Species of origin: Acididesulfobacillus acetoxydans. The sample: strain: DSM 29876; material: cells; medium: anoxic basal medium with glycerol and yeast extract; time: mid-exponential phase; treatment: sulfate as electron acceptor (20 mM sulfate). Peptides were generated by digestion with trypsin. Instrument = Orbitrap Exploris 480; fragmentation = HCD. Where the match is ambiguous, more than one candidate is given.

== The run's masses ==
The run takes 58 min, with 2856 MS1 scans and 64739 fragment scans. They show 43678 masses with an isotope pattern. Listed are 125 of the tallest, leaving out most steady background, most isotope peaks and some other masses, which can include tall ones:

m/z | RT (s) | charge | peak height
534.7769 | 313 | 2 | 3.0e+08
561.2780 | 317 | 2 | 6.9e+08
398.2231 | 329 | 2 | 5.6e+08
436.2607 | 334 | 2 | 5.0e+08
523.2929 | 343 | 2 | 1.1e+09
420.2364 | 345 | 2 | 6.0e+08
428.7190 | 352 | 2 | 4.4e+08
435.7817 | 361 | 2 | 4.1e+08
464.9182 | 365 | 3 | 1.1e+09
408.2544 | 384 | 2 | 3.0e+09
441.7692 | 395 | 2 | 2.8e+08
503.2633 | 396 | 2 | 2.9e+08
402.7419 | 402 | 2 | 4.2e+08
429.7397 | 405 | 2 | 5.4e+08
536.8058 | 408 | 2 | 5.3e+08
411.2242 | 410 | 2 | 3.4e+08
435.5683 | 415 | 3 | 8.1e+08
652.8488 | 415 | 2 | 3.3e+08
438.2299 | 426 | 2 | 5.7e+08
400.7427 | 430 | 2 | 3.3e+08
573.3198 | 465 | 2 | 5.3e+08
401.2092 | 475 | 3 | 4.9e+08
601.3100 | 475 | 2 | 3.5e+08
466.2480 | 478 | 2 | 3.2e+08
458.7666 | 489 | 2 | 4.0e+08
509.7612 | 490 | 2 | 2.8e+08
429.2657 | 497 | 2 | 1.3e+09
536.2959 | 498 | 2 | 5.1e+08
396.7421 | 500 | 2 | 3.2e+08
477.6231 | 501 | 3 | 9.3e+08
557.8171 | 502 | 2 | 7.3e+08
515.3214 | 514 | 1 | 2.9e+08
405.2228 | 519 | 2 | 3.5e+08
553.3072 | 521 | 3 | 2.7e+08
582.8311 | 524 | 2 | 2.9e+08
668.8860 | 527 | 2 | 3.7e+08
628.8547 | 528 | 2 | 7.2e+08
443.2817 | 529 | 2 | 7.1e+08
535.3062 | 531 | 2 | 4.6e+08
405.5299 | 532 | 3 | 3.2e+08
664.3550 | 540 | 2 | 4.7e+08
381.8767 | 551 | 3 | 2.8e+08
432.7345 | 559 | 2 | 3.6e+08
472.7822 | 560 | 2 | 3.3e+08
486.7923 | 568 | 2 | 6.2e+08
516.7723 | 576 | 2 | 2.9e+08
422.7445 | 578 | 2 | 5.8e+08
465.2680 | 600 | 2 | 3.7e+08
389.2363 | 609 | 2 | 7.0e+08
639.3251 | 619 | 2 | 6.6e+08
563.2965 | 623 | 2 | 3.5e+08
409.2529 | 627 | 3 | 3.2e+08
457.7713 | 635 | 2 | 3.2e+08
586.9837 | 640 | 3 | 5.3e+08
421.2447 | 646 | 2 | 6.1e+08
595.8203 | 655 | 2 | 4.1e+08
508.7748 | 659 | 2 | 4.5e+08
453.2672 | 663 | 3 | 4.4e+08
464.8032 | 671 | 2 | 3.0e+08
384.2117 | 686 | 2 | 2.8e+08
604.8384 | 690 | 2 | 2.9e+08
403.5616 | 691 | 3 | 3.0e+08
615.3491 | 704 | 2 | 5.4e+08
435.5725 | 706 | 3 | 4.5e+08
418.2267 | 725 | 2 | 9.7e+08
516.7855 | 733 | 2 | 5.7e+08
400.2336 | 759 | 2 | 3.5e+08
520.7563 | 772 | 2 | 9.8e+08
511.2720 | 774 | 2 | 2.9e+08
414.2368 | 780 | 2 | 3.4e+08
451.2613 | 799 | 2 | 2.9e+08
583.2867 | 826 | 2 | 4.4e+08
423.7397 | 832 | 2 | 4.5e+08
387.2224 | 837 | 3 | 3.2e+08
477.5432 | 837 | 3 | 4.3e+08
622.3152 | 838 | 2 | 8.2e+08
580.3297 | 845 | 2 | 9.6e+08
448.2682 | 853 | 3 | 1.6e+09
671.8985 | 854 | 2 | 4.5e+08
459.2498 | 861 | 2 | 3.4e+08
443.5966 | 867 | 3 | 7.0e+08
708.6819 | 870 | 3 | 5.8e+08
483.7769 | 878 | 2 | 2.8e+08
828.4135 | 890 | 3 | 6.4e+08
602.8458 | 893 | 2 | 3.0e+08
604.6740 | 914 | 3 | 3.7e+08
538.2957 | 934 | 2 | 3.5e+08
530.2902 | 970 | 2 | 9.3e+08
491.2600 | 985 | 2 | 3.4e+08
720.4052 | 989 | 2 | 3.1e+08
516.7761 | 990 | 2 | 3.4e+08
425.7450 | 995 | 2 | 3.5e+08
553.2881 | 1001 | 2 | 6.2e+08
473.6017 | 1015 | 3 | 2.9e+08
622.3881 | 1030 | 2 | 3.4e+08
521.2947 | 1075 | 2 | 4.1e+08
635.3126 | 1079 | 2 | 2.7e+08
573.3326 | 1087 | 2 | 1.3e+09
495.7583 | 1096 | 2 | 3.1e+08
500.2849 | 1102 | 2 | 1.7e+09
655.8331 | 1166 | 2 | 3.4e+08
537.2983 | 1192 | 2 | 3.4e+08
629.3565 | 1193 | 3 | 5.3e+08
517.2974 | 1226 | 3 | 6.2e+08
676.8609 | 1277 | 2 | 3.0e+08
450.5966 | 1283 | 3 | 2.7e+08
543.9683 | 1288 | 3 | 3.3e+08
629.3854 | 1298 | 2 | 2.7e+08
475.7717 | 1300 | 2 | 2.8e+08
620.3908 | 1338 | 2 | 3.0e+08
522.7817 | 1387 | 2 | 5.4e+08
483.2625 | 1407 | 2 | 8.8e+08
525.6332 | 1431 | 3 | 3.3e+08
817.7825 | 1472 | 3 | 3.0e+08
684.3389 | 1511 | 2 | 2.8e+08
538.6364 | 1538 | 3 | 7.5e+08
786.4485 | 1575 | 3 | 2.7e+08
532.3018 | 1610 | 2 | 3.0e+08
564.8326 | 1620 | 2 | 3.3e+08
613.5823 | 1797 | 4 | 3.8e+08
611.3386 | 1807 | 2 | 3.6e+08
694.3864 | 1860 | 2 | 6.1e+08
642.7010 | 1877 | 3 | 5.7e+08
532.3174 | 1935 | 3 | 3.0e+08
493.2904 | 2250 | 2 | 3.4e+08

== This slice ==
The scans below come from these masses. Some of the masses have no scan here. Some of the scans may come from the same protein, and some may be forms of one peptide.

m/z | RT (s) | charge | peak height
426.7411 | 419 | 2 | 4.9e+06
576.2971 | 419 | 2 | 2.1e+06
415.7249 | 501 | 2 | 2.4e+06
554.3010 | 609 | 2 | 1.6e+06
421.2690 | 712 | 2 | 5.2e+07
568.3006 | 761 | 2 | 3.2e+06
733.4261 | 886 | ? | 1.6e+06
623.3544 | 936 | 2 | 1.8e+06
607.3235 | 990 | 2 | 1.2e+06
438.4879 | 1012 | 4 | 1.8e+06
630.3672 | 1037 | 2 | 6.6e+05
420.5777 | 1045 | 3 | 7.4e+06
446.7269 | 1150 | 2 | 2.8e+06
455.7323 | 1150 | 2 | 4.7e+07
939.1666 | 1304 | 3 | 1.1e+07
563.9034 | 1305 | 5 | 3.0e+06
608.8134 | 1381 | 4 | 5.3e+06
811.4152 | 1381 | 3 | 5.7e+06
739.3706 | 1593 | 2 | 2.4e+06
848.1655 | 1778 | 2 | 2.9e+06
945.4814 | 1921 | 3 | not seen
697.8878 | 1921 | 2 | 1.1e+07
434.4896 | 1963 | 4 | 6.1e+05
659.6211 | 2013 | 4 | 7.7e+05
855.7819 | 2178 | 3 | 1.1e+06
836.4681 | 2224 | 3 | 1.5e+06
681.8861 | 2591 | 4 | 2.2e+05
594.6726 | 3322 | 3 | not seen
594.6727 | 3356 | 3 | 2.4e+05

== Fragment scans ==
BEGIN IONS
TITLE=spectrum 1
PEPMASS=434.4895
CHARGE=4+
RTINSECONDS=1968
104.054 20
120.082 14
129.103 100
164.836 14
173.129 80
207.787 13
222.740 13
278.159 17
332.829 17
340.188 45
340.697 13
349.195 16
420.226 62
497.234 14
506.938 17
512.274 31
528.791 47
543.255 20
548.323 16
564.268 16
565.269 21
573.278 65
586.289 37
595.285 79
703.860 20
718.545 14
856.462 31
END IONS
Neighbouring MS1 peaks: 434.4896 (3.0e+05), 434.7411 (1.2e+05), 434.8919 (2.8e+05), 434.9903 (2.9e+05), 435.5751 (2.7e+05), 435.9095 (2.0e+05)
Proposed peptide: SLKDRLVEDMKAAMK (prob. 0.90)
Source protein: Aspartyl/glutamyl-tRNA amidotransferase subunit B-related protein (DEACI_1271, A0A8S0Y0U8)
Peak annotations: [(129.103, "y1-H2O"), (173.129, "a2"), (420.226, "y4"), (528.791, "b9 2+"), (340.188, "y6 2+"), (512.274, "y13 3+"), (104.054, "imm M"), (703.860, "y12 2+"), (548.323, "y5"), (349.195, "y3")]

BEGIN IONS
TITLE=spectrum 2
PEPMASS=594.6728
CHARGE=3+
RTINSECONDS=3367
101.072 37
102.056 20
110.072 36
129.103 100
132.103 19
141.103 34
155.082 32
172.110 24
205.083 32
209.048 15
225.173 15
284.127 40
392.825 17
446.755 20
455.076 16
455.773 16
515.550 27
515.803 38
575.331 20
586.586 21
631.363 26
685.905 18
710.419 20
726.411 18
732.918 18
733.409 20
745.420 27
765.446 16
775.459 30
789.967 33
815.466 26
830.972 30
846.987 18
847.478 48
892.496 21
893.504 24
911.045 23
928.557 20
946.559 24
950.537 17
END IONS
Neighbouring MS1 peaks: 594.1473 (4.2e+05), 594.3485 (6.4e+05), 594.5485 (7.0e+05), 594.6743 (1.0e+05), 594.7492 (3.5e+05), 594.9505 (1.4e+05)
Proposed peptide: ADGRLVNQIVRELLDA (prob. 0.90)
Source protein: Aspartyl/glutamyl-tRNA amidotransferase subunit B-related protein (DEACI_1271, A0A8S0Y0U8)
Peak annotations: [(847.478, "y15-NH3 2+"), (101.072, "imm Q"), (789.967, "y14-NH3 2+"), (205.083, "y2"), (815.466, "y7"), (102.056, "imm E"), (928.557, "y8"), (732.918, "b13 2+"), (846.987, "b15 2+"), (455.773, "y8-H2O 2+")]

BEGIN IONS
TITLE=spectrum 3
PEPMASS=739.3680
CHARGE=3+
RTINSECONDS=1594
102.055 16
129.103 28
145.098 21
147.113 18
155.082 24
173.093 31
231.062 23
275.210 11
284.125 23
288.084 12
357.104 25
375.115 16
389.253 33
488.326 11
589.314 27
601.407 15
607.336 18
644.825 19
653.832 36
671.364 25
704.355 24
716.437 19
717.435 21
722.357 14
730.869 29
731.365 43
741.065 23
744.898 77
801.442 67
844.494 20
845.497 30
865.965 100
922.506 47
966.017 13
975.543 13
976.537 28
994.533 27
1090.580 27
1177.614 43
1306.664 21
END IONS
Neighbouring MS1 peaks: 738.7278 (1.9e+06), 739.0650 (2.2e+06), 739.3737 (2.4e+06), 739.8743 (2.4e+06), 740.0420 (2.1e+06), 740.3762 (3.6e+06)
Proposed peptide: no reliable match

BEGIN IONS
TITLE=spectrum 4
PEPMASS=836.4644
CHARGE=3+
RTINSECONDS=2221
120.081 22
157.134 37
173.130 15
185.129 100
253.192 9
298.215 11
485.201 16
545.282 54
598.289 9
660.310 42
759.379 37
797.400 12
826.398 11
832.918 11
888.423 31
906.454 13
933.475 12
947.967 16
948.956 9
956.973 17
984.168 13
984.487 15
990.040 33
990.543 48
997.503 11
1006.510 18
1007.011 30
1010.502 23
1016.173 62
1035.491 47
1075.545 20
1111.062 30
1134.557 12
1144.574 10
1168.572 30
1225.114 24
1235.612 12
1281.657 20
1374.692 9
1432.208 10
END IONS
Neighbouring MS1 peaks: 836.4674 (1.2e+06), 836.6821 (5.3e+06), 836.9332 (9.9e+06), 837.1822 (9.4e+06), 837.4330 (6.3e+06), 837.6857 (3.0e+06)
Proposed peptide: SLGATVPFPSRLGYPEEYALLVK (prob. 0.60)
Source protein: 3-hydroxyacyl-CoA dehydrogenase type-2 (DEACI_1945, A0A8S0WY48), if the peptide is right
Peak annotations: [(990.543, "y17 2+ 13C"), (990.040, "y17 2+"), (120.081, "imm F"), (1281.657, "y11"), (173.130, "a2")]
Likely co-fragmented peptide: IAIPSNGELLDAHFGRAQAFTVFEVDGNQAR (4+, m/z 836.68): b2 185.129, b3 298.215, y5 545.282, y6 660.310, y7 759.379, y8 888.423, y9 1035.491, y10 1134.557

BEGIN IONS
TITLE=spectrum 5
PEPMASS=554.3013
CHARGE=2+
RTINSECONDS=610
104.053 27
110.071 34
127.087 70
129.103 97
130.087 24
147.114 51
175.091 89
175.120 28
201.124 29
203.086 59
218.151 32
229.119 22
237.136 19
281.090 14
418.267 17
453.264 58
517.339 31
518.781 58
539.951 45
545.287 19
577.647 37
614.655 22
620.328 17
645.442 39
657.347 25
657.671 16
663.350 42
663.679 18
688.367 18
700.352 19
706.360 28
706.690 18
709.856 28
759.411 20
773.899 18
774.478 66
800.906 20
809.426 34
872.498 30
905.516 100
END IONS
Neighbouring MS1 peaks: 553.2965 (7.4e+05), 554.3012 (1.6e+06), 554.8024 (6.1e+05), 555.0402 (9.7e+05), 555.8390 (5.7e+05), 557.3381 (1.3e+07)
Proposed peptide: AMMEKVTVAK (prob. 0.99)
Source protein: UDP-glucose 4-epimerase (DEACI_2085, A0A8S0VYL3)
Peak annotations: [(905.516, "y8"), (129.103, "y1-H2O"), (175.091, "a2"), (774.478, "y7"), (203.086, "b2"), (453.264, "y8 2+"), (518.781, "y9 2+"), (147.114, "y1"), (645.442, "y6"), (218.151, "y2"), (517.339, "y5"), (201.124, "y2-NH3"), (104.053, "imm M"), (130.087, "y1-NH3"), (418.267, "y4")]

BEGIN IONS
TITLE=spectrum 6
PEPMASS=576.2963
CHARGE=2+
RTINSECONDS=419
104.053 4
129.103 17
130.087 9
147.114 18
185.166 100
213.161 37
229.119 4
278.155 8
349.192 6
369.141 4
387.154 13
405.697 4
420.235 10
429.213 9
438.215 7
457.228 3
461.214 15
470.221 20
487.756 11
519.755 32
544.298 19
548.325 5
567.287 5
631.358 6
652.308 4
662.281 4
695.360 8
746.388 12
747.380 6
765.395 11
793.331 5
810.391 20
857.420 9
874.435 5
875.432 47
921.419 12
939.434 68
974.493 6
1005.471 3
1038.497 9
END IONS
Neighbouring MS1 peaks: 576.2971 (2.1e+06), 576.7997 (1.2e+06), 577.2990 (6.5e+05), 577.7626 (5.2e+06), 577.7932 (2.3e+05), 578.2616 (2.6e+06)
Compared with scan 1, the neutral mass is about 583.35 Da lighter. Shared peaks include that scan's y3, y4 and y5.
Proposed peptide: LVEDM[Oxidation]KAAMK (prob. 0.99)
Source protein: Aspartyl/glutamyl-tRNA amidotransferase subunit B-related protein (DEACI_1271, A0A8S0Y0U8)
Peak annotations: [(185.166, "a2"), (939.434, "y8"), (875.432, "y8-CH4SO"), (213.161, "b2"), (519.755, "y9 2+"), (470.221, "y8 2+"), (810.391, "y7"), (544.298, "precursor-CH4SO 2+"), (147.114, "y1"), (129.103, "y1-H2O"), (461.214, "y8-H2O 2+"), (746.388, "y7-CH4SO"), (921.419, "y8-H2O"), (487.756, "y9-CH4SO 2+"), (420.235, "y4"), (130.087, "y1-NH3"), (1038.497, "y9"), (429.213, "b8-NH3 2+"), (857.420, "b8-NH3"), (695.360, "y6"), (278.155, "y2"), (349.192, "y3"), (567.287, "precursor-H2O 2+"), (874.435, "b8"), (548.325, "y5"), (405.697, "y7 2+"), (104.053, "imm M"), (229.119, "int. VE"), (457.228, "b4"), (1005.471, "b9")]

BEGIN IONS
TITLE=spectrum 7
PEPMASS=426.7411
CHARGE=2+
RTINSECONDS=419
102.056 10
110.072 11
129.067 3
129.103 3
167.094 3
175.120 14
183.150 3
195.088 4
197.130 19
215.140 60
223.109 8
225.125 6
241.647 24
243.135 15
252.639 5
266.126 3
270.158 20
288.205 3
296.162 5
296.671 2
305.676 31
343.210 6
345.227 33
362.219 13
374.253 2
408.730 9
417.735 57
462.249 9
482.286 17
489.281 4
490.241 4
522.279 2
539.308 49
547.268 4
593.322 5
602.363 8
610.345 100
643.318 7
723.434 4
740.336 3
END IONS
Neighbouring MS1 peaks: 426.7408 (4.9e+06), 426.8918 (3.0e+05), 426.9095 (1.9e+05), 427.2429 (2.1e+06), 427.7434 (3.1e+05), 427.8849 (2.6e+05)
Proposed peptide: ELAGHGIR (prob. 0.99)
Source protein: 3-hydroxyacyl-CoA dehydrogenase type-2 (DEACI_1945, A0A8S0WY48)
Peak annotations: [(610.345, "y6"), (215.140, "a2"), (417.735, "precursor-H2O 2+"), (539.308, "y5"), (345.227, "y3"), (305.676, "y6 2+"), (241.647, "y4 2+"), (270.158, "y5 2+"), (482.286, "y4"), (243.135, "b2"), (175.120, "y1"), (362.219, "y7 2+"), (110.072, "imm H"), (102.056, "a1"), (225.125, "b2-H2O"), (296.162, "b3-H2O"), (593.322, "y6-NH3"), (723.434, "y7"), (547.268, "b6-H2O"), (490.241, "b5-H2O"), (195.088, "int. GH"), (129.067, "int. AG"), (266.126, "int. AGH"), (288.205, "y2"), (167.094, "int. GH-CO"), (522.279, "y5-NH3")]

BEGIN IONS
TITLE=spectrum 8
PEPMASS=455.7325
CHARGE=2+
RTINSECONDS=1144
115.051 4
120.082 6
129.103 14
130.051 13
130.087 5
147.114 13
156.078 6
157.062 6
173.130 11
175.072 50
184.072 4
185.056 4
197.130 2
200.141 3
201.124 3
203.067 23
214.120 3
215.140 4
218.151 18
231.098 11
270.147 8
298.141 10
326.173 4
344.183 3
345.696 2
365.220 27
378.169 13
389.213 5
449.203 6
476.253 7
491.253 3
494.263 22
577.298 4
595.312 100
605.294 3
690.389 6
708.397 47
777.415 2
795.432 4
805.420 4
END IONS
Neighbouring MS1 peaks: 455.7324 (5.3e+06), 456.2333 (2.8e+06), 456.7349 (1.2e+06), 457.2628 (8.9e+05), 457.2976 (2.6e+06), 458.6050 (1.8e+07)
Proposed peptide: DSLTEFAK (prob. 0.99)
Source protein: Aspartyl/glutamyl-tRNA amidotransferase subunit B-related protein (DEACI_1271, A0A8S0Y0U8)
Peak annotations: [(595.312, "y5"), (175.072, "a2"), (708.397, "y6"), (365.220, "y3"), (203.067, "b2"), (494.263, "y4"), (218.151, "y2"), (129.103, "y1-H2O"), (147.114, "y1"), (378.169, "int. TEF"), (231.098, "int. TE"), (298.141, "b3-H2O"), (476.253, "y4-H2O"), (690.389, "y6-H2O"), (120.082, "imm F"), (449.203, "int. TEFA"), (130.087, "y1-NH3"), (389.213, "y7-H2O 2+"), (185.056, "b2-H2O"), (795.432, "y7"), (326.173, "int. LTE-H2O"), (215.140, "int. LT"), (577.298, "y5-H2O"), (201.124, "y2-NH3"), (344.183, "int. LTE"), (491.253, "int. LTEF"), (200.141, "y2-H2O"), (345.696, "y6-H2O 2+"), (197.130, "int. LT-H2O"), (777.415, "y7-H2O")]

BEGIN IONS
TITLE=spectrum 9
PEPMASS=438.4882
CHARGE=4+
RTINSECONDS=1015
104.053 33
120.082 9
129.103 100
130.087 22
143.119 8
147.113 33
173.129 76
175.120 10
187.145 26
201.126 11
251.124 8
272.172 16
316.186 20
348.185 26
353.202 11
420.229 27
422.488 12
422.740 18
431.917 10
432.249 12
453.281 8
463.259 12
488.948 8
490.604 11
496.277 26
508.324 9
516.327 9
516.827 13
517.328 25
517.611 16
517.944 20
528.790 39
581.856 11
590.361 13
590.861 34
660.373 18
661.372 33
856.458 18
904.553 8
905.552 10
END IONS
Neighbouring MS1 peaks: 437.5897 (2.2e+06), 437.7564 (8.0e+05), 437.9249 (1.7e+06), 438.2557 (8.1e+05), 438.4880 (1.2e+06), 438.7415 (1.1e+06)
Compared with scan 1, the neutral mass is about 15.99 Da heavier. Shared peaks include scan 1's b9 2+ and y4. Shifted by that mass, divided by the ion's charge: that scan's y6 2+ to 348.185, y13 3+ to 517.611.
Proposed peptide: SLKDRLVEDM[Oxidation]KAAMK (prob. 0.85)
Source protein: Aspartyl/glutamyl-tRNA amidotransferase subunit B-related protein (DEACI_1271, A0A8S0Y0U8)
Peak annotations: [(129.103, "y1-H2O"), (173.129, "a2"), (528.790, "b9 2+"), (104.053, "imm M"), (147.113, "y1"), (420.229, "y4"), (348.185, "y6 2+"), (130.087, "y1-NH3"), (316.186, "y6-CH4SO 2+"), (517.944, "y13 3+ 13C"), (422.740, "precursor-CH4SO 4+ 13C"), (517.611, "y13 3+"), (422.488, "precursor-CH4SO 4+"), (201.126, "b2")]

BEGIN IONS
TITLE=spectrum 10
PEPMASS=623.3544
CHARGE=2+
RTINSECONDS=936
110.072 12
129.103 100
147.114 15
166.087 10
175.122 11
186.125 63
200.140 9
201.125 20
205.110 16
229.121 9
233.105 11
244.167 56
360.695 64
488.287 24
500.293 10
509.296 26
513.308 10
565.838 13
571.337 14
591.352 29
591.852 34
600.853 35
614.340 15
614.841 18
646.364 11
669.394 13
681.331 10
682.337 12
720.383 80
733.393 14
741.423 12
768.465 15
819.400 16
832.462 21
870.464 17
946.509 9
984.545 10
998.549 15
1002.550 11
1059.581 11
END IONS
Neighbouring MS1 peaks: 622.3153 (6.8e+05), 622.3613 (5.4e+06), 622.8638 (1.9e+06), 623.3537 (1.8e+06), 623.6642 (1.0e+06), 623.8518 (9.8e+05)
Proposed peptide: DLGKVM[Oxidation]GALTPK (prob. 0.99)
Source protein: Aspartyl/glutamyl-tRNA amidotransferase subunit B-related protein (DEACI_1271, A0A8S0Y0U8)
Peak annotations: [(129.103, "y1-H2O"), (244.167, "y2"), (591.852, "precursor-CH4SO 2+ 13C"), (591.352, "precursor-CH4SO 2+"), (509.296, "y10 2+"), (832.462, "y8"), (201.125, "a2"), (614.841, "precursor-NH3 2+"), (147.114, "y1"), (614.340, "precursor-H2O 2+"), (768.465, "y8-CH4SO"), (733.393, "y7"), (669.394, "y7-CH4SO"), (565.838, "y11 2+"), (513.308, "b5"), (500.293, "y10-H2O 2+"), (229.121, "b2")]

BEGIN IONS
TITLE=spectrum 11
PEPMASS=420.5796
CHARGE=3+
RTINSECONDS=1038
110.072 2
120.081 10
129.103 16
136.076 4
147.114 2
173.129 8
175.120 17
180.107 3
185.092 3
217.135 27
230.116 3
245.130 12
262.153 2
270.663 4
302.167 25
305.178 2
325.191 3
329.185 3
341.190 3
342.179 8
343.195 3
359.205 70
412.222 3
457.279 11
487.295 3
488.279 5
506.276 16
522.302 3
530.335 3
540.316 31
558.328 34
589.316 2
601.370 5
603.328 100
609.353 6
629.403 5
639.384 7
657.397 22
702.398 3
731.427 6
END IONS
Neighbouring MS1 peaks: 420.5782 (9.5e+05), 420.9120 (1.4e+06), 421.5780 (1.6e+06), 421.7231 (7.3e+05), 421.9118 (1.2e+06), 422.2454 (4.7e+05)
Proposed peptide: KSLGATVPFPSR (prob. 0.99)
Source protein: 3-hydroxyacyl-CoA dehydrogenase type-2 (DEACI_1945, A0A8S0WY48)
Peak annotations: [(603.328, "y5"), (359.205, "y3"), (558.328, "b6"), (540.316, "b6-H2O"), (302.167, "y5 2+"), (657.397, "b7"), (175.120, "y1"), (506.276, "y4"), (245.130, "y4-NH3 2+"), (457.279, "b5"), (120.081, "imm F"), (342.179, "y3-NH3"), (639.384, "b7-H2O"), (629.403, "a7"), (270.663, "b6-H2O 2+"), (180.107, "y3 2+"), (530.335, "a6"), (185.092, "int. PS"), (702.398, "y6"), (230.116, "int. GAT"), (329.185, "int. SLGA"), (262.153, "y2")]

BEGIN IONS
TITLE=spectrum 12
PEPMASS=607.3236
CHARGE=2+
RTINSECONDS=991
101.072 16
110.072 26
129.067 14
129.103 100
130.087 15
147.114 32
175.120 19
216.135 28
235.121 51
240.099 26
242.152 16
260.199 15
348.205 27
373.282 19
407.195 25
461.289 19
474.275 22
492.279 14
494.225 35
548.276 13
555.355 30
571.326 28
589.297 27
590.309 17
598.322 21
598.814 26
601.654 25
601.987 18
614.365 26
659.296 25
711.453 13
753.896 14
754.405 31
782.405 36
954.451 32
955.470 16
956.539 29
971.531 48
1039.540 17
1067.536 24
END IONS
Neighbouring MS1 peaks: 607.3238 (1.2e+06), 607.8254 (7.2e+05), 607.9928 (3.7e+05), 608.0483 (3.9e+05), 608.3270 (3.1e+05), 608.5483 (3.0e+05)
Proposed peptide: [Acetyl]-SQNMRPPTLK (prob. 0.99)
Source protein: Stage V sporulation protein AC (DEACI_2549, A0A8S0VXN3)
Peak annotations: [(129.103, "y1-H2O"), (954.451, "b8"), (147.114, "y1"), (555.355, "y5"), (956.539, "y8"), (598.814, "precursor-NH3 2+"), (240.099, "b2-H2O"), (659.296, "b5"), (1067.536, "b9"), (598.322, "precursor-H2O 2+"), (1039.540, "a9"), (101.072, "imm Q"), (130.087, "y1-NH3"), (260.199, "y2"), (711.453, "y6")]

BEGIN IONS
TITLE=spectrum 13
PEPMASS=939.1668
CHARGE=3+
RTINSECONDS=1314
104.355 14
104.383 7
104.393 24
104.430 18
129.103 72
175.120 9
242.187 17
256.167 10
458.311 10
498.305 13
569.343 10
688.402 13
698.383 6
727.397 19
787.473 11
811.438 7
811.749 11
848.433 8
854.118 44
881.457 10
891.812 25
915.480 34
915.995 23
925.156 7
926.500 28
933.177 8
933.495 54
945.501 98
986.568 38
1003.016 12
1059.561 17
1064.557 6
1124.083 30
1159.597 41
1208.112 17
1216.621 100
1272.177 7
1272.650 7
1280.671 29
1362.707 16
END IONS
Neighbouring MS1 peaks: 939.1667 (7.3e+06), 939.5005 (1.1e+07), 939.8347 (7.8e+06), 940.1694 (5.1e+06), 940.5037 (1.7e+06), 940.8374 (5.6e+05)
Proposed peptide: AAIKNAEIDKRQDFNDAQVTEVLAR (prob. 0.99)
Source protein: Aspartyl/glutamyl-tRNA amidotransferase subunit B-related protein (DEACI_1271, A0A8S0Y0U8)
Peak annotations: [(1216.621, "y21 2+"), (945.501, "y16 2+"), (933.495, "precursor-NH3 3+"), (854.118, "y22 3+"), (1159.597, "y20 2+"), (986.568, "y9"), (1124.083, "y19 2+"), (1280.671, "y22 2+"), (926.500, "b9"), (891.812, "y23 3+"), (727.397, "b13 2+"), (1208.112, "y21-NH3 2+"), (242.187, "int. IK"), (1059.561, "y18 2+"), (1362.707, "y12"), (688.402, "y6"), (498.305, "b5"), (1003.016, "y17 2+"), (787.473, "y7"), (458.311, "y4"), (569.343, "b6"), (881.457, "y15 2+"), (256.167, "b3"), (175.120, "y1"), (698.383, "b7"), (1064.557, "b19 2+")]

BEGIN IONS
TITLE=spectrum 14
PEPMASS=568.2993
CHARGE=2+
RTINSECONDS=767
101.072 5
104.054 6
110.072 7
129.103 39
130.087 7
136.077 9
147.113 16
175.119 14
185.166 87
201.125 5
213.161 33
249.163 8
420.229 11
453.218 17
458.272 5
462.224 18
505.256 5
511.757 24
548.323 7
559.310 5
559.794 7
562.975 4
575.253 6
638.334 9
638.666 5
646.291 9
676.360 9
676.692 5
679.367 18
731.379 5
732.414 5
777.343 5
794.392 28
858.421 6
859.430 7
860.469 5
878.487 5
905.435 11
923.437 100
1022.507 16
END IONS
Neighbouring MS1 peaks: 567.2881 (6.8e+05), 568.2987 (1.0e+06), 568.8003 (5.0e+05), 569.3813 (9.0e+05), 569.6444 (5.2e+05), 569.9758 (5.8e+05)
Relative to scan 6, this peptide measures about 15.99 Da lighter. Recurring here: scan 6's b2, y1, y4 and y5. Shifted by that mass, divided by the ion's charge: that scan's y6 to 679.367, y7 to 794.392, y8 to 923.437, y8 2+ to 462.224, y9 to 1022.507.
Proposed peptide: LVEDMKAAMK (prob. 0.99)
Source protein: Aspartyl/glutamyl-tRNA amidotransferase subunit B-related protein (DEACI_1271, A0A8S0Y0U8)
Peak annotations: [(923.437, "y8"), (185.166, "a2"), (129.103, "y1-H2O"), (213.161, "b2"), (794.392, "y7"), (511.757, "y9 2+"), (679.367, "y6"), (462.224, "y8 2+"), (453.218, "y8-H2O 2+"), (147.113, "y1"), (1022.507, "y9"), (420.229, "y4"), (130.087, "y1-NH3"), (548.323, "y5"), (104.054, "imm M")]

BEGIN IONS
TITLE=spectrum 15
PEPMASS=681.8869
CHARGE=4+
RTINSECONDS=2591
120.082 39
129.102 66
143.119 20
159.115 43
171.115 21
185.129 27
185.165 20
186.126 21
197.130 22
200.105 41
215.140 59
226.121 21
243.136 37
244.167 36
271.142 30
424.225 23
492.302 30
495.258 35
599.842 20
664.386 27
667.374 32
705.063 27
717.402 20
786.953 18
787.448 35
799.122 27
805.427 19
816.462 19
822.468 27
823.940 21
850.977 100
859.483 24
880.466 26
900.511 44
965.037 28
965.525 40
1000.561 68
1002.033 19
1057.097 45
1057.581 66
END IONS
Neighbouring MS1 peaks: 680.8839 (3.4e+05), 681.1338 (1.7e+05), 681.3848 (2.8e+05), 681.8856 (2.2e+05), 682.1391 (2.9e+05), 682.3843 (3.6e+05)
Proposed peptide: ELAQAVIAEVGAGSAKDLGKVMGALTPK (prob. 0.90)
Source protein: Aspartyl/glutamyl-tRNA amidotransferase subunit B-related protein (DEACI_1271, A0A8S0Y0U8)
Peak annotations: [(850.977, "y18 2+"), (1000.561, "y21 2+"), (129.102, "y1-H2O"), (215.140, "a2"), (1057.097, "y22 2+"), (900.511, "y19 2+"), (200.105, "int. AQ"), (243.136, "b2"), (244.167, "y2"), (495.258, "b5-H2O"), (667.374, "y21 3+"), (271.142, "int. AQA"), (965.037, "y20 2+"), (705.063, "y22 3+"), (185.129, "int. LA"), (822.468, "y17 2+"), (424.225, "b4-H2O"), (171.115, "int. AV"), (186.126, "int. GK"), (143.119, "int. AV-CO"), (717.402, "y7"), (816.462, "y8"), (786.953, "y16 2+")]

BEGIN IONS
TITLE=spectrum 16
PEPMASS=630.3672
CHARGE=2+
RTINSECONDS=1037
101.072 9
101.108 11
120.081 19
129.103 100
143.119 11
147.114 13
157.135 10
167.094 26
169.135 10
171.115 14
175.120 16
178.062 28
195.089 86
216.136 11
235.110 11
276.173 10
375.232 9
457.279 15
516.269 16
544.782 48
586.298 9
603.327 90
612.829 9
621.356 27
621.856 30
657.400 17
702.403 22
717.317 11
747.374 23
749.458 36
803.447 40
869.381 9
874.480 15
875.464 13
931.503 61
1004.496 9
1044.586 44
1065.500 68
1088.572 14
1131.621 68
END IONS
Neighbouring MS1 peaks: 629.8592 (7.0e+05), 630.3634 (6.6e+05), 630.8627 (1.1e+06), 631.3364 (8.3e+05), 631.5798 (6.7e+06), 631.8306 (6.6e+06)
Same neutral mass as scan 11, in a different charge state and at about the same time. The peaks in common include that scan's b5, b7, y1, y5 and y6.
Proposed peptide: KSLGATVPFPSR (prob. 0.99)
Source protein: 3-hydroxyacyl-CoA dehydrogenase type-2 (DEACI_1945, A0A8S0WY48)
Peak annotations: [(603.327, "y5"), (1131.621, "y11"), (931.503, "y9"), (1044.586, "y10"), (803.447, "y7"), (621.856, "precursor-NH3 2+"), (621.356, "precursor-H2O 2+"), (702.403, "y6"), (120.081, "imm F"), (657.400, "b7"), (175.120, "y1"), (457.279, "b5"), (874.480, "y8"), (171.115, "int. LG"), (143.119, "int. LG-CO"), (216.136, "b2"), (101.108, "a1"), (586.298, "y5-NH3")]

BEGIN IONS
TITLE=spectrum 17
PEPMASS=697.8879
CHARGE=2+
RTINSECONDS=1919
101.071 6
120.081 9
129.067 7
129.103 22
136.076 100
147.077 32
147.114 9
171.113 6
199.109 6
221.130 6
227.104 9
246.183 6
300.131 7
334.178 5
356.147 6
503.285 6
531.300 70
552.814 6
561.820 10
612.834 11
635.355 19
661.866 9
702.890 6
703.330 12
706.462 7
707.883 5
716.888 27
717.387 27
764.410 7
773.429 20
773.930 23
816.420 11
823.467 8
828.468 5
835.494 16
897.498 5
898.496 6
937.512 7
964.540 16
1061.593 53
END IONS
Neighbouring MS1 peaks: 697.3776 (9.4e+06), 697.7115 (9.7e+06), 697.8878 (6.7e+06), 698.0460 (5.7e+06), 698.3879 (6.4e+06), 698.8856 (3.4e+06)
Proposed peptide: LGYPEEYALLVK (prob. 0.99)
Source protein: 3-hydroxyacyl-CoA dehydrogenase type-2 (DEACI_1945, A0A8S0WY48)
Peak annotations: [(136.076, "imm Y"), (531.300, "y9 2+"), (1061.593, "y9"), (129.103, "y1-H2O"), (835.494, "y7"), (964.540, "y8"), (703.330, "int. PEEYAL"), (612.834, "y10 2+"), (227.104, "int. PE"), (147.114, "y1"), (356.147, "int. PEE"), (171.113, "b2"), (199.109, "int. PE-CO"), (246.183, "y2"), (334.178, "b3")]

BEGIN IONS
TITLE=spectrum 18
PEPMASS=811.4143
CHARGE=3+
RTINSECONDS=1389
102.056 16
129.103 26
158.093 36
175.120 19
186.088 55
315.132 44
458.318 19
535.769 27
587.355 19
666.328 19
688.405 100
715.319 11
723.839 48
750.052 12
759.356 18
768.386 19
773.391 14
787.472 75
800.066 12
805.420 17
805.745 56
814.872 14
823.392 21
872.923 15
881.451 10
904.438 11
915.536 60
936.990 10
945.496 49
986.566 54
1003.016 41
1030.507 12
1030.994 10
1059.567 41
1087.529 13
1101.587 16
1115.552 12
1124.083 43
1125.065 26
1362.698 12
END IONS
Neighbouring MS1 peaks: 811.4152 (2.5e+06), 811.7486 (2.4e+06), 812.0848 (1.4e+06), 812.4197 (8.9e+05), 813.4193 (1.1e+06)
Relative to scan 13, the neutral mass is about 383.26 Da lighter. The peaks in common include scan 13's y7, y9, y12, y15 2+, y16 2+, y17 2+, y18 2+ and y19 2+. Shifted by that mass, divided by the ion's charge: that scan's b6 to 186.088 (b2 here), b7 to 315.132 (b3 here), b13 2+ to 535.769 (b9 2+ here), b19 2+ to 872.923 (b15 2+ here).
Proposed peptide: NAEIDKRQDFNDAQVTEVLAR (prob. 0.99)
Source protein: Aspartyl/glutamyl-tRNA amidotransferase subunit B-related protein (DEACI_1271, A0A8S0Y0U8)
Peak annotations: [(688.405, "y6"), (787.472, "y7"), (915.536, "y8"), (805.745, "precursor-NH3 3+"), (186.088, "b2"), (986.566, "y9"), (945.496, "y16 2+"), (723.839, "b12 2+"), (315.132, "b3"), (1124.083, "y19 2+"), (1003.016, "y17 2+"), (1059.567, "y18 2+"), (158.093, "a2"), (535.769, "b9 2+"), (823.392, "b14 2+"), (458.318, "y4"), (666.328, "b11 2+"), (587.355, "y5"), (175.120, "y1"), (759.356, "b13 2+"), (805.420, "precursor-H2O 3+"), (102.056, "imm E"), (1101.587, "y10"), (872.923, "b15 2+"), (814.872, "b14-NH3 2+"), (1115.552, "y19-NH3 2+"), (1362.698, "y12"), (715.319, "b12-NH3 2+"), (936.990, "y16-NH3 2+"), (881.451, "y15 2+")]

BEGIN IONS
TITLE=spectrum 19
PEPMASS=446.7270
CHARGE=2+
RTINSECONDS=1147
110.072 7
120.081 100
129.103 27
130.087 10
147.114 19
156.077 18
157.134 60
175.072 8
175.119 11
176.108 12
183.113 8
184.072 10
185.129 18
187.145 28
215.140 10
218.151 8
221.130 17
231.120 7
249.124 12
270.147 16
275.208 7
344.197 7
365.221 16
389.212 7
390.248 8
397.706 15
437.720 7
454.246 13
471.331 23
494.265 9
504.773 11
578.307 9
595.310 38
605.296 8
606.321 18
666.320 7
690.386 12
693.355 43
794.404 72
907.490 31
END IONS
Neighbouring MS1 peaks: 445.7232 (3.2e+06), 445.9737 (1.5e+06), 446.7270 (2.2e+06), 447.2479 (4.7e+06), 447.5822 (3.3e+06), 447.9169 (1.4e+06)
Proposed peptide: DS[Dehydrated]LTEFAK (prob. 0.50) or D[Dehydrated]SLTEFAK (prob. 0.35)
The fragments leave the site open.
Source protein: Aspartyl/glutamyl-tRNA amidotransferase subunit B-related protein (DEACI_1271, A0A8S0Y0U8)
Peak annotations (top candidate): [(120.081, "imm F"), (595.310, "y5"), (129.103, "y1-H2O"), (147.114, "y1"), (270.147, "a3"), (365.221, "y3"), (690.386, "y6-H2O"), (130.087, "y1-NH3"), (494.265, "y4"), (218.151, "y2"), (389.212, "y7 2+"), (437.720, "precursor-H2O 2+")]

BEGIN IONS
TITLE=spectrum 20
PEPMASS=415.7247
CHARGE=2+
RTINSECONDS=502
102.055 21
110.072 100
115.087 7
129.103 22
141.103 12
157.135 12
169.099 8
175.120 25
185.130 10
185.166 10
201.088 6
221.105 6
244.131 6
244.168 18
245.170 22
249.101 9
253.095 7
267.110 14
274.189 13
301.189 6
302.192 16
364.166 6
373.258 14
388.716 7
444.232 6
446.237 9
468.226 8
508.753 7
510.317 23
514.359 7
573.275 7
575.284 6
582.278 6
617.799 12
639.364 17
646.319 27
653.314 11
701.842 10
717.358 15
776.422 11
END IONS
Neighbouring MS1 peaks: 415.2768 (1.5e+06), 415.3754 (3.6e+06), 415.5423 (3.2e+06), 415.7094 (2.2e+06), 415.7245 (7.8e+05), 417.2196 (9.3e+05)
Proposed peptide: LAAEVGDR (prob. 0.99)
Source protein: 3-hydroxyacyl-CoA dehydrogenase type-2 (DEACI_1945, A0A8S0WY48)
Peak annotations: [(646.319, "y6"), (175.120, "y1"), (102.055, "imm E"), (717.358, "y7"), (157.135, "a2"), (185.130, "b2"), (446.237, "y4"), (575.284, "y5")]

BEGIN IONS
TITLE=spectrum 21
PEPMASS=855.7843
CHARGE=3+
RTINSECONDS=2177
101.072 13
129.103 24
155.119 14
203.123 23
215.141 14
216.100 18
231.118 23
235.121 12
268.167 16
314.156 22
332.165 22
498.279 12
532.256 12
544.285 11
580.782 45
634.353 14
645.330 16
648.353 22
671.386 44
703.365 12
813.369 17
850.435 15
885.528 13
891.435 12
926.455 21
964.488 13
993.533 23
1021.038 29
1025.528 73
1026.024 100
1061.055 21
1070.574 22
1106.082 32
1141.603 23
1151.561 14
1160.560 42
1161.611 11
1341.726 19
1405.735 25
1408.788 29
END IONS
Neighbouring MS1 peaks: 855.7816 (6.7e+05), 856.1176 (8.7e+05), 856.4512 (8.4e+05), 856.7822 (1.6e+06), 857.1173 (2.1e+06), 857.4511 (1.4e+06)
Proposed peptide: VMTIAPGLFETPM[Oxidation]FETLPEAARK (prob. 0.90)
Source protein: 3-hydroxyacyl-CoA dehydrogenase type-2 (DEACI_1945, A0A8S0WY48)
Peak annotations: [(1026.024, "y18 2+ 13C"), (1025.528, "y18 2+"), (671.386, "y6"), (1405.735, "y12"), (129.103, "y1-H2O"), (993.533, "y18-CH4SO 2+"), (231.118, "b2"), (203.123, "a2"), (314.156, "b3-H2O"), (332.165, "b3"), (1061.055, "y19 2+"), (1341.726, "y12-CH4SO"), (268.167, "int. PGL"), (645.330, "int. PGLFET"), (885.528, "y8"), (703.365, "y12 2+"), (498.279, "b5-H2O"), (1161.611, "y10"), (544.285, "int. PGLFE")]

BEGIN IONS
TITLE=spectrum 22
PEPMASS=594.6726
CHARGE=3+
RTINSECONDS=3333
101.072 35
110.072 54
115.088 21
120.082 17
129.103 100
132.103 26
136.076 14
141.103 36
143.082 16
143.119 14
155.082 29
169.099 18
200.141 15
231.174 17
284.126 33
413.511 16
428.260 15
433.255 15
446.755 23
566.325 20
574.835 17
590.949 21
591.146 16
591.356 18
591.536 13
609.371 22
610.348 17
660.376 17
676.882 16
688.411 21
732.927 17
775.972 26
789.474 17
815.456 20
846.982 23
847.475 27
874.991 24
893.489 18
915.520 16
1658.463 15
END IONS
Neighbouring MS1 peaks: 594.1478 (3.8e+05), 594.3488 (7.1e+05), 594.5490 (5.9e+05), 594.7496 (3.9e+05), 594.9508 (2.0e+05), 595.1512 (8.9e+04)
Same precursor as scan 2. Recurring here: that scan's b13 2+, b15 2+ and y7.
Proposed peptide: ADGRLVNQIVRELLDA (prob. 0.90)
Source protein: Aspartyl/glutamyl-tRNA amidotransferase subunit B-related protein (DEACI_1271, A0A8S0Y0U8)
Peak annotations: [(101.072, "imm Q"), (847.475, "y15-NH3 2+"), (846.982, "b15 2+"), (815.456, "y7"), (789.474, "b14 2+"), (732.927, "b13 2+")]

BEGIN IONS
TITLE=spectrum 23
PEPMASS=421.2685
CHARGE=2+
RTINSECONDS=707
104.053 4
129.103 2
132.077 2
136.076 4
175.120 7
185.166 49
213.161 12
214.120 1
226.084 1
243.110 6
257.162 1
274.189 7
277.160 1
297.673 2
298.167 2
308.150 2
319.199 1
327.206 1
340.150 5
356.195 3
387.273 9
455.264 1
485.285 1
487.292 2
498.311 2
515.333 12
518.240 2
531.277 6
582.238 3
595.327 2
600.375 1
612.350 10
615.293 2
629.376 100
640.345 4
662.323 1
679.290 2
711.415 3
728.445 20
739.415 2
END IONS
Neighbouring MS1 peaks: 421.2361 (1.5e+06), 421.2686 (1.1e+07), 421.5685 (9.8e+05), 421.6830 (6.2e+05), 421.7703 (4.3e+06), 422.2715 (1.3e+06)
Proposed peptide: LVNQIVR (prob. 0.99)
Source protein: Aspartyl/glutamyl-tRNA amidotransferase subunit B-related protein (DEACI_1271, A0A8S0Y0U8)
Peak annotations: [(629.376, "y5"), (185.166, "a2"), (728.445, "y6"), (213.161, "b2"), (515.333, "y4"), (612.350, "y5-NH3"), (387.273, "y3"), (175.120, "y1"), (274.189, "y2"), (243.110, "int. NQ"), (356.195, "int. NQI"), (711.415, "y6-NH3"), (498.311, "y4-NH3"), (455.264, "b4"), (257.162, "y2-NH3"), (327.206, "b3"), (214.120, "int. VN")]
Likely co-fragmented peptide: TKSGIIMPDTAK (3+, m/z 421.23): y3 319.199, b5 487.292, y5 531.277, b6 600.375, y6 662.323

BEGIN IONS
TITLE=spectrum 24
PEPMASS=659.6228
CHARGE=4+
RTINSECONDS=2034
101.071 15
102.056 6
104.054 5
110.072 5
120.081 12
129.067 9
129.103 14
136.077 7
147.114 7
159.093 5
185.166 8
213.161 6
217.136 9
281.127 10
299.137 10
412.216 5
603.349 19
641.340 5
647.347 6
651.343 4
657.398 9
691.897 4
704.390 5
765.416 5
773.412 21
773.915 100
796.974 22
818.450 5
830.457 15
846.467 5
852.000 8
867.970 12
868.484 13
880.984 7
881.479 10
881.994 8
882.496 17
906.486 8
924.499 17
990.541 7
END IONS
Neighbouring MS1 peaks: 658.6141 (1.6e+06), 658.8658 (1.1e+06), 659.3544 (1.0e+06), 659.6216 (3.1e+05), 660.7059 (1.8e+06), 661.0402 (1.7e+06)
Proposed peptide: KSLGATVPFPSRLGYPEEYALLVK (prob. 0.30)
Source protein: 3-hydroxyacyl-CoA dehydrogenase type-2 (DEACI_1945, A0A8S0WY48), if the peptide is right
Peak annotations: [(830.457, "b23 3+"), (129.103, "y1-H2O"), (120.081, "imm F"), (867.970, "y15 2+"), (657.398, "b7"), (147.114, "y1"), (136.077, "imm Y"), (102.056, "imm E"), (641.340, "y11 2+")]

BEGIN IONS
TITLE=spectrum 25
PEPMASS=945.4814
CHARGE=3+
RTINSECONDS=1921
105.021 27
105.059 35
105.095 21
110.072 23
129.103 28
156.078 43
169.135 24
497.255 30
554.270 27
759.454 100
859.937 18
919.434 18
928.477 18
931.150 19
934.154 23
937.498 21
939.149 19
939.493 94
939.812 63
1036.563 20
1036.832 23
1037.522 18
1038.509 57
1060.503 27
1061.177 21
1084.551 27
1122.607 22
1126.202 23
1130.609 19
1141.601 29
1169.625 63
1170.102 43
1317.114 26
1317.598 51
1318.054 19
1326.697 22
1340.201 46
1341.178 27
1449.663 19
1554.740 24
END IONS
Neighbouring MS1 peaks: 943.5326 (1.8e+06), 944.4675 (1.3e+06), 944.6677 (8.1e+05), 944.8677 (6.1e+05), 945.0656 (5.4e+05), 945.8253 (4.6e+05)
Proposed peptide: VRNYLLPPWESEEGQVNRIGPPFH (prob. 0.90)
Source protein: P-loop containing nucleoside triphosphate hydrolase (DEACI_2532, A0A8S0X605)
Peak annotations: [(759.454, "b6"), (939.493, "precursor-H2O 3+"), (939.812, "precursor-NH3 3+"), (1038.509, "y18 2+"), (1340.201, "b23 2+"), (156.078, "y1"), (497.255, "y4"), (1084.551, "b18 2+"), (554.270, "y5"), (110.072, "imm H"), (1122.607, "b9-NH3"), (937.498, "y8"), (1036.563, "y9")]

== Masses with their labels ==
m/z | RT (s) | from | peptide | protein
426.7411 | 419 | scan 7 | ELAGHGIR | 3-hydroxyacyl-CoA dehydrogenase type-2 (A0A8S0WY48)
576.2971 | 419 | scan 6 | LVEDM[Oxidation]KAAMK | Aspartyl/glutamyl-tRNA amidotransferase subunit B-related protein (A0A8S0Y0U8)
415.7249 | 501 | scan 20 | LAAEVGDR | 3-hydroxyacyl-CoA dehydrogenase type-2 (A0A8S0WY48)
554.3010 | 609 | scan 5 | AMMEKVTVAK | UDP-glucose 4-epimerase (A0A8S0VYL3)
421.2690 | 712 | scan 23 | LVNQIVR | Aspartyl/glutamyl-tRNA amidotransferase subunit B-related protein (A0A8S0Y0U8)
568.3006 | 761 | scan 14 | LVEDMKAAMK | Aspartyl/glutamyl-tRNA amidotransferase subunit B-related protein (A0A8S0Y0U8)
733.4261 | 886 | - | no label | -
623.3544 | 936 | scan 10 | DLGKVM[Oxidation]GALTPK | Aspartyl/glutamyl-tRNA amidotransferase subunit B-related protein (A0A8S0Y0U8)
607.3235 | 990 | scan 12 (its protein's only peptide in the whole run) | [Acetyl]-SQNMRPPTLK | Stage V sporulation protein AC (A0A8S0VXN3) (rests on one peptide)
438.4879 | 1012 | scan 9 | SLKDRLVEDM[Oxidation]KAAMK | Aspartyl/glutamyl-tRNA amidotransferase subunit B-related protein (A0A8S0Y0U8)
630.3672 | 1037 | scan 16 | KSLGATVPFPSR | 3-hydroxyacyl-CoA dehydrogenase type-2 (A0A8S0WY48)
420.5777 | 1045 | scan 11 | KSLGATVPFPSR | 3-hydroxyacyl-CoA dehydrogenase type-2 (A0A8S0WY48)
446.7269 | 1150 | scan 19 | DS[Dehydrated]LTEFAK (site uncertain) | Aspartyl/glutamyl-tRNA amidotransferase subunit B-related protein (A0A8S0Y0U8)
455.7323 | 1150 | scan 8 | DSLTEFAK | Aspartyl/glutamyl-tRNA amidotransferase subunit B-related protein (A0A8S0Y0U8)
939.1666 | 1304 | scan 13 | AAIKNAEIDKRQDFNDAQVTEVLAR | Aspartyl/glutamyl-tRNA amidotransferase subunit B-related protein (A0A8S0Y0U8)
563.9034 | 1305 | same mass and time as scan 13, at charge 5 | AAIKNAEIDKRQDFNDAQVTEVLAR | Aspartyl/glutamyl-tRNA amidotransferase subunit B-related protein (A0A8S0Y0U8)
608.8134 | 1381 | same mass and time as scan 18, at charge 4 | NAEIDKRQDFNDAQVTEVLAR | Aspartyl/glutamyl-tRNA amidotransferase subunit B-related protein (A0A8S0Y0U8)
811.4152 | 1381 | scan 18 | NAEIDKRQDFNDAQVTEVLAR | Aspartyl/glutamyl-tRNA amidotransferase subunit B-related protein (A0A8S0Y0U8)
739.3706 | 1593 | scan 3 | no label | -
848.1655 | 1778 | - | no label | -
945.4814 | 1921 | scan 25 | VRNYLLPPWESEEGQVNRIGPPFH | P-loop containing nucleoside triphosphate hydrolase (A0A8S0X605)
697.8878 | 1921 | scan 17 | LGYPEEYALLVK | 3-hydroxyacyl-CoA dehydrogenase type-2 (A0A8S0WY48)
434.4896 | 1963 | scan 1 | SLKDRLVEDMKAAMK | Aspartyl/glutamyl-tRNA amidotransferase subunit B-related protein (A0A8S0Y0U8)
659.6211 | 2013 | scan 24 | KSLGATVPFPSRLGYPEEYALLVK (only a guess) | 3-hydroxyacyl-CoA dehydrogenase type-2 (A0A8S0WY48), if the peptide is right
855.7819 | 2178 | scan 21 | VMTIAPGLFETPM[Oxidation]FETLPEAARK | 3-hydroxyacyl-CoA dehydrogenase type-2 (A0A8S0WY48)
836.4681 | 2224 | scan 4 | SLGATVPFPSRLGYPEEYALLVK (uncertain) | 3-hydroxyacyl-CoA dehydrogenase type-2 (A0A8S0WY48), if the peptide is right
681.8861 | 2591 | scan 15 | ELAQAVIAEVGAGSAKDLGKVMGALTPK | Aspartyl/glutamyl-tRNA amidotransferase subunit B-related protein (A0A8S0Y0U8)
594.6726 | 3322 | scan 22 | ADGRLVNQIVRELLDA | Aspartyl/glutamyl-tRNA amidotransferase subunit B-related protein (A0A8S0Y0U8)
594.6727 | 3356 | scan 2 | ADGRLVNQIVRELLDA | Aspartyl/glutamyl-tRNA amidotransferase subunit B-related protein (A0A8S0Y0U8)

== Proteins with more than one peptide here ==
- Scans 1, 2, 6, 8, 9, 10, 13, 14, 15, 18, 19, 22 and 23: 9 peptides of Aspartyl/glutamyl-tRNA amidotransferase subunit B-related protein (DEACI_1271, A0A8S0Y0U8). These scans cover residues 2-16, 33-57, 64-71, 103-130 and 135-150 of its 150 residues.
- Scans 7, 11, 16, 17, 20 and 21: 5 peptides of 3-hydroxyacyl-CoA dehydrogenase type-2 (DEACI_1945, A0A8S0WY48). These scans cover residues 45-52 and 178-231 of its 255 residues. Scans 4 and 24 may belong here too.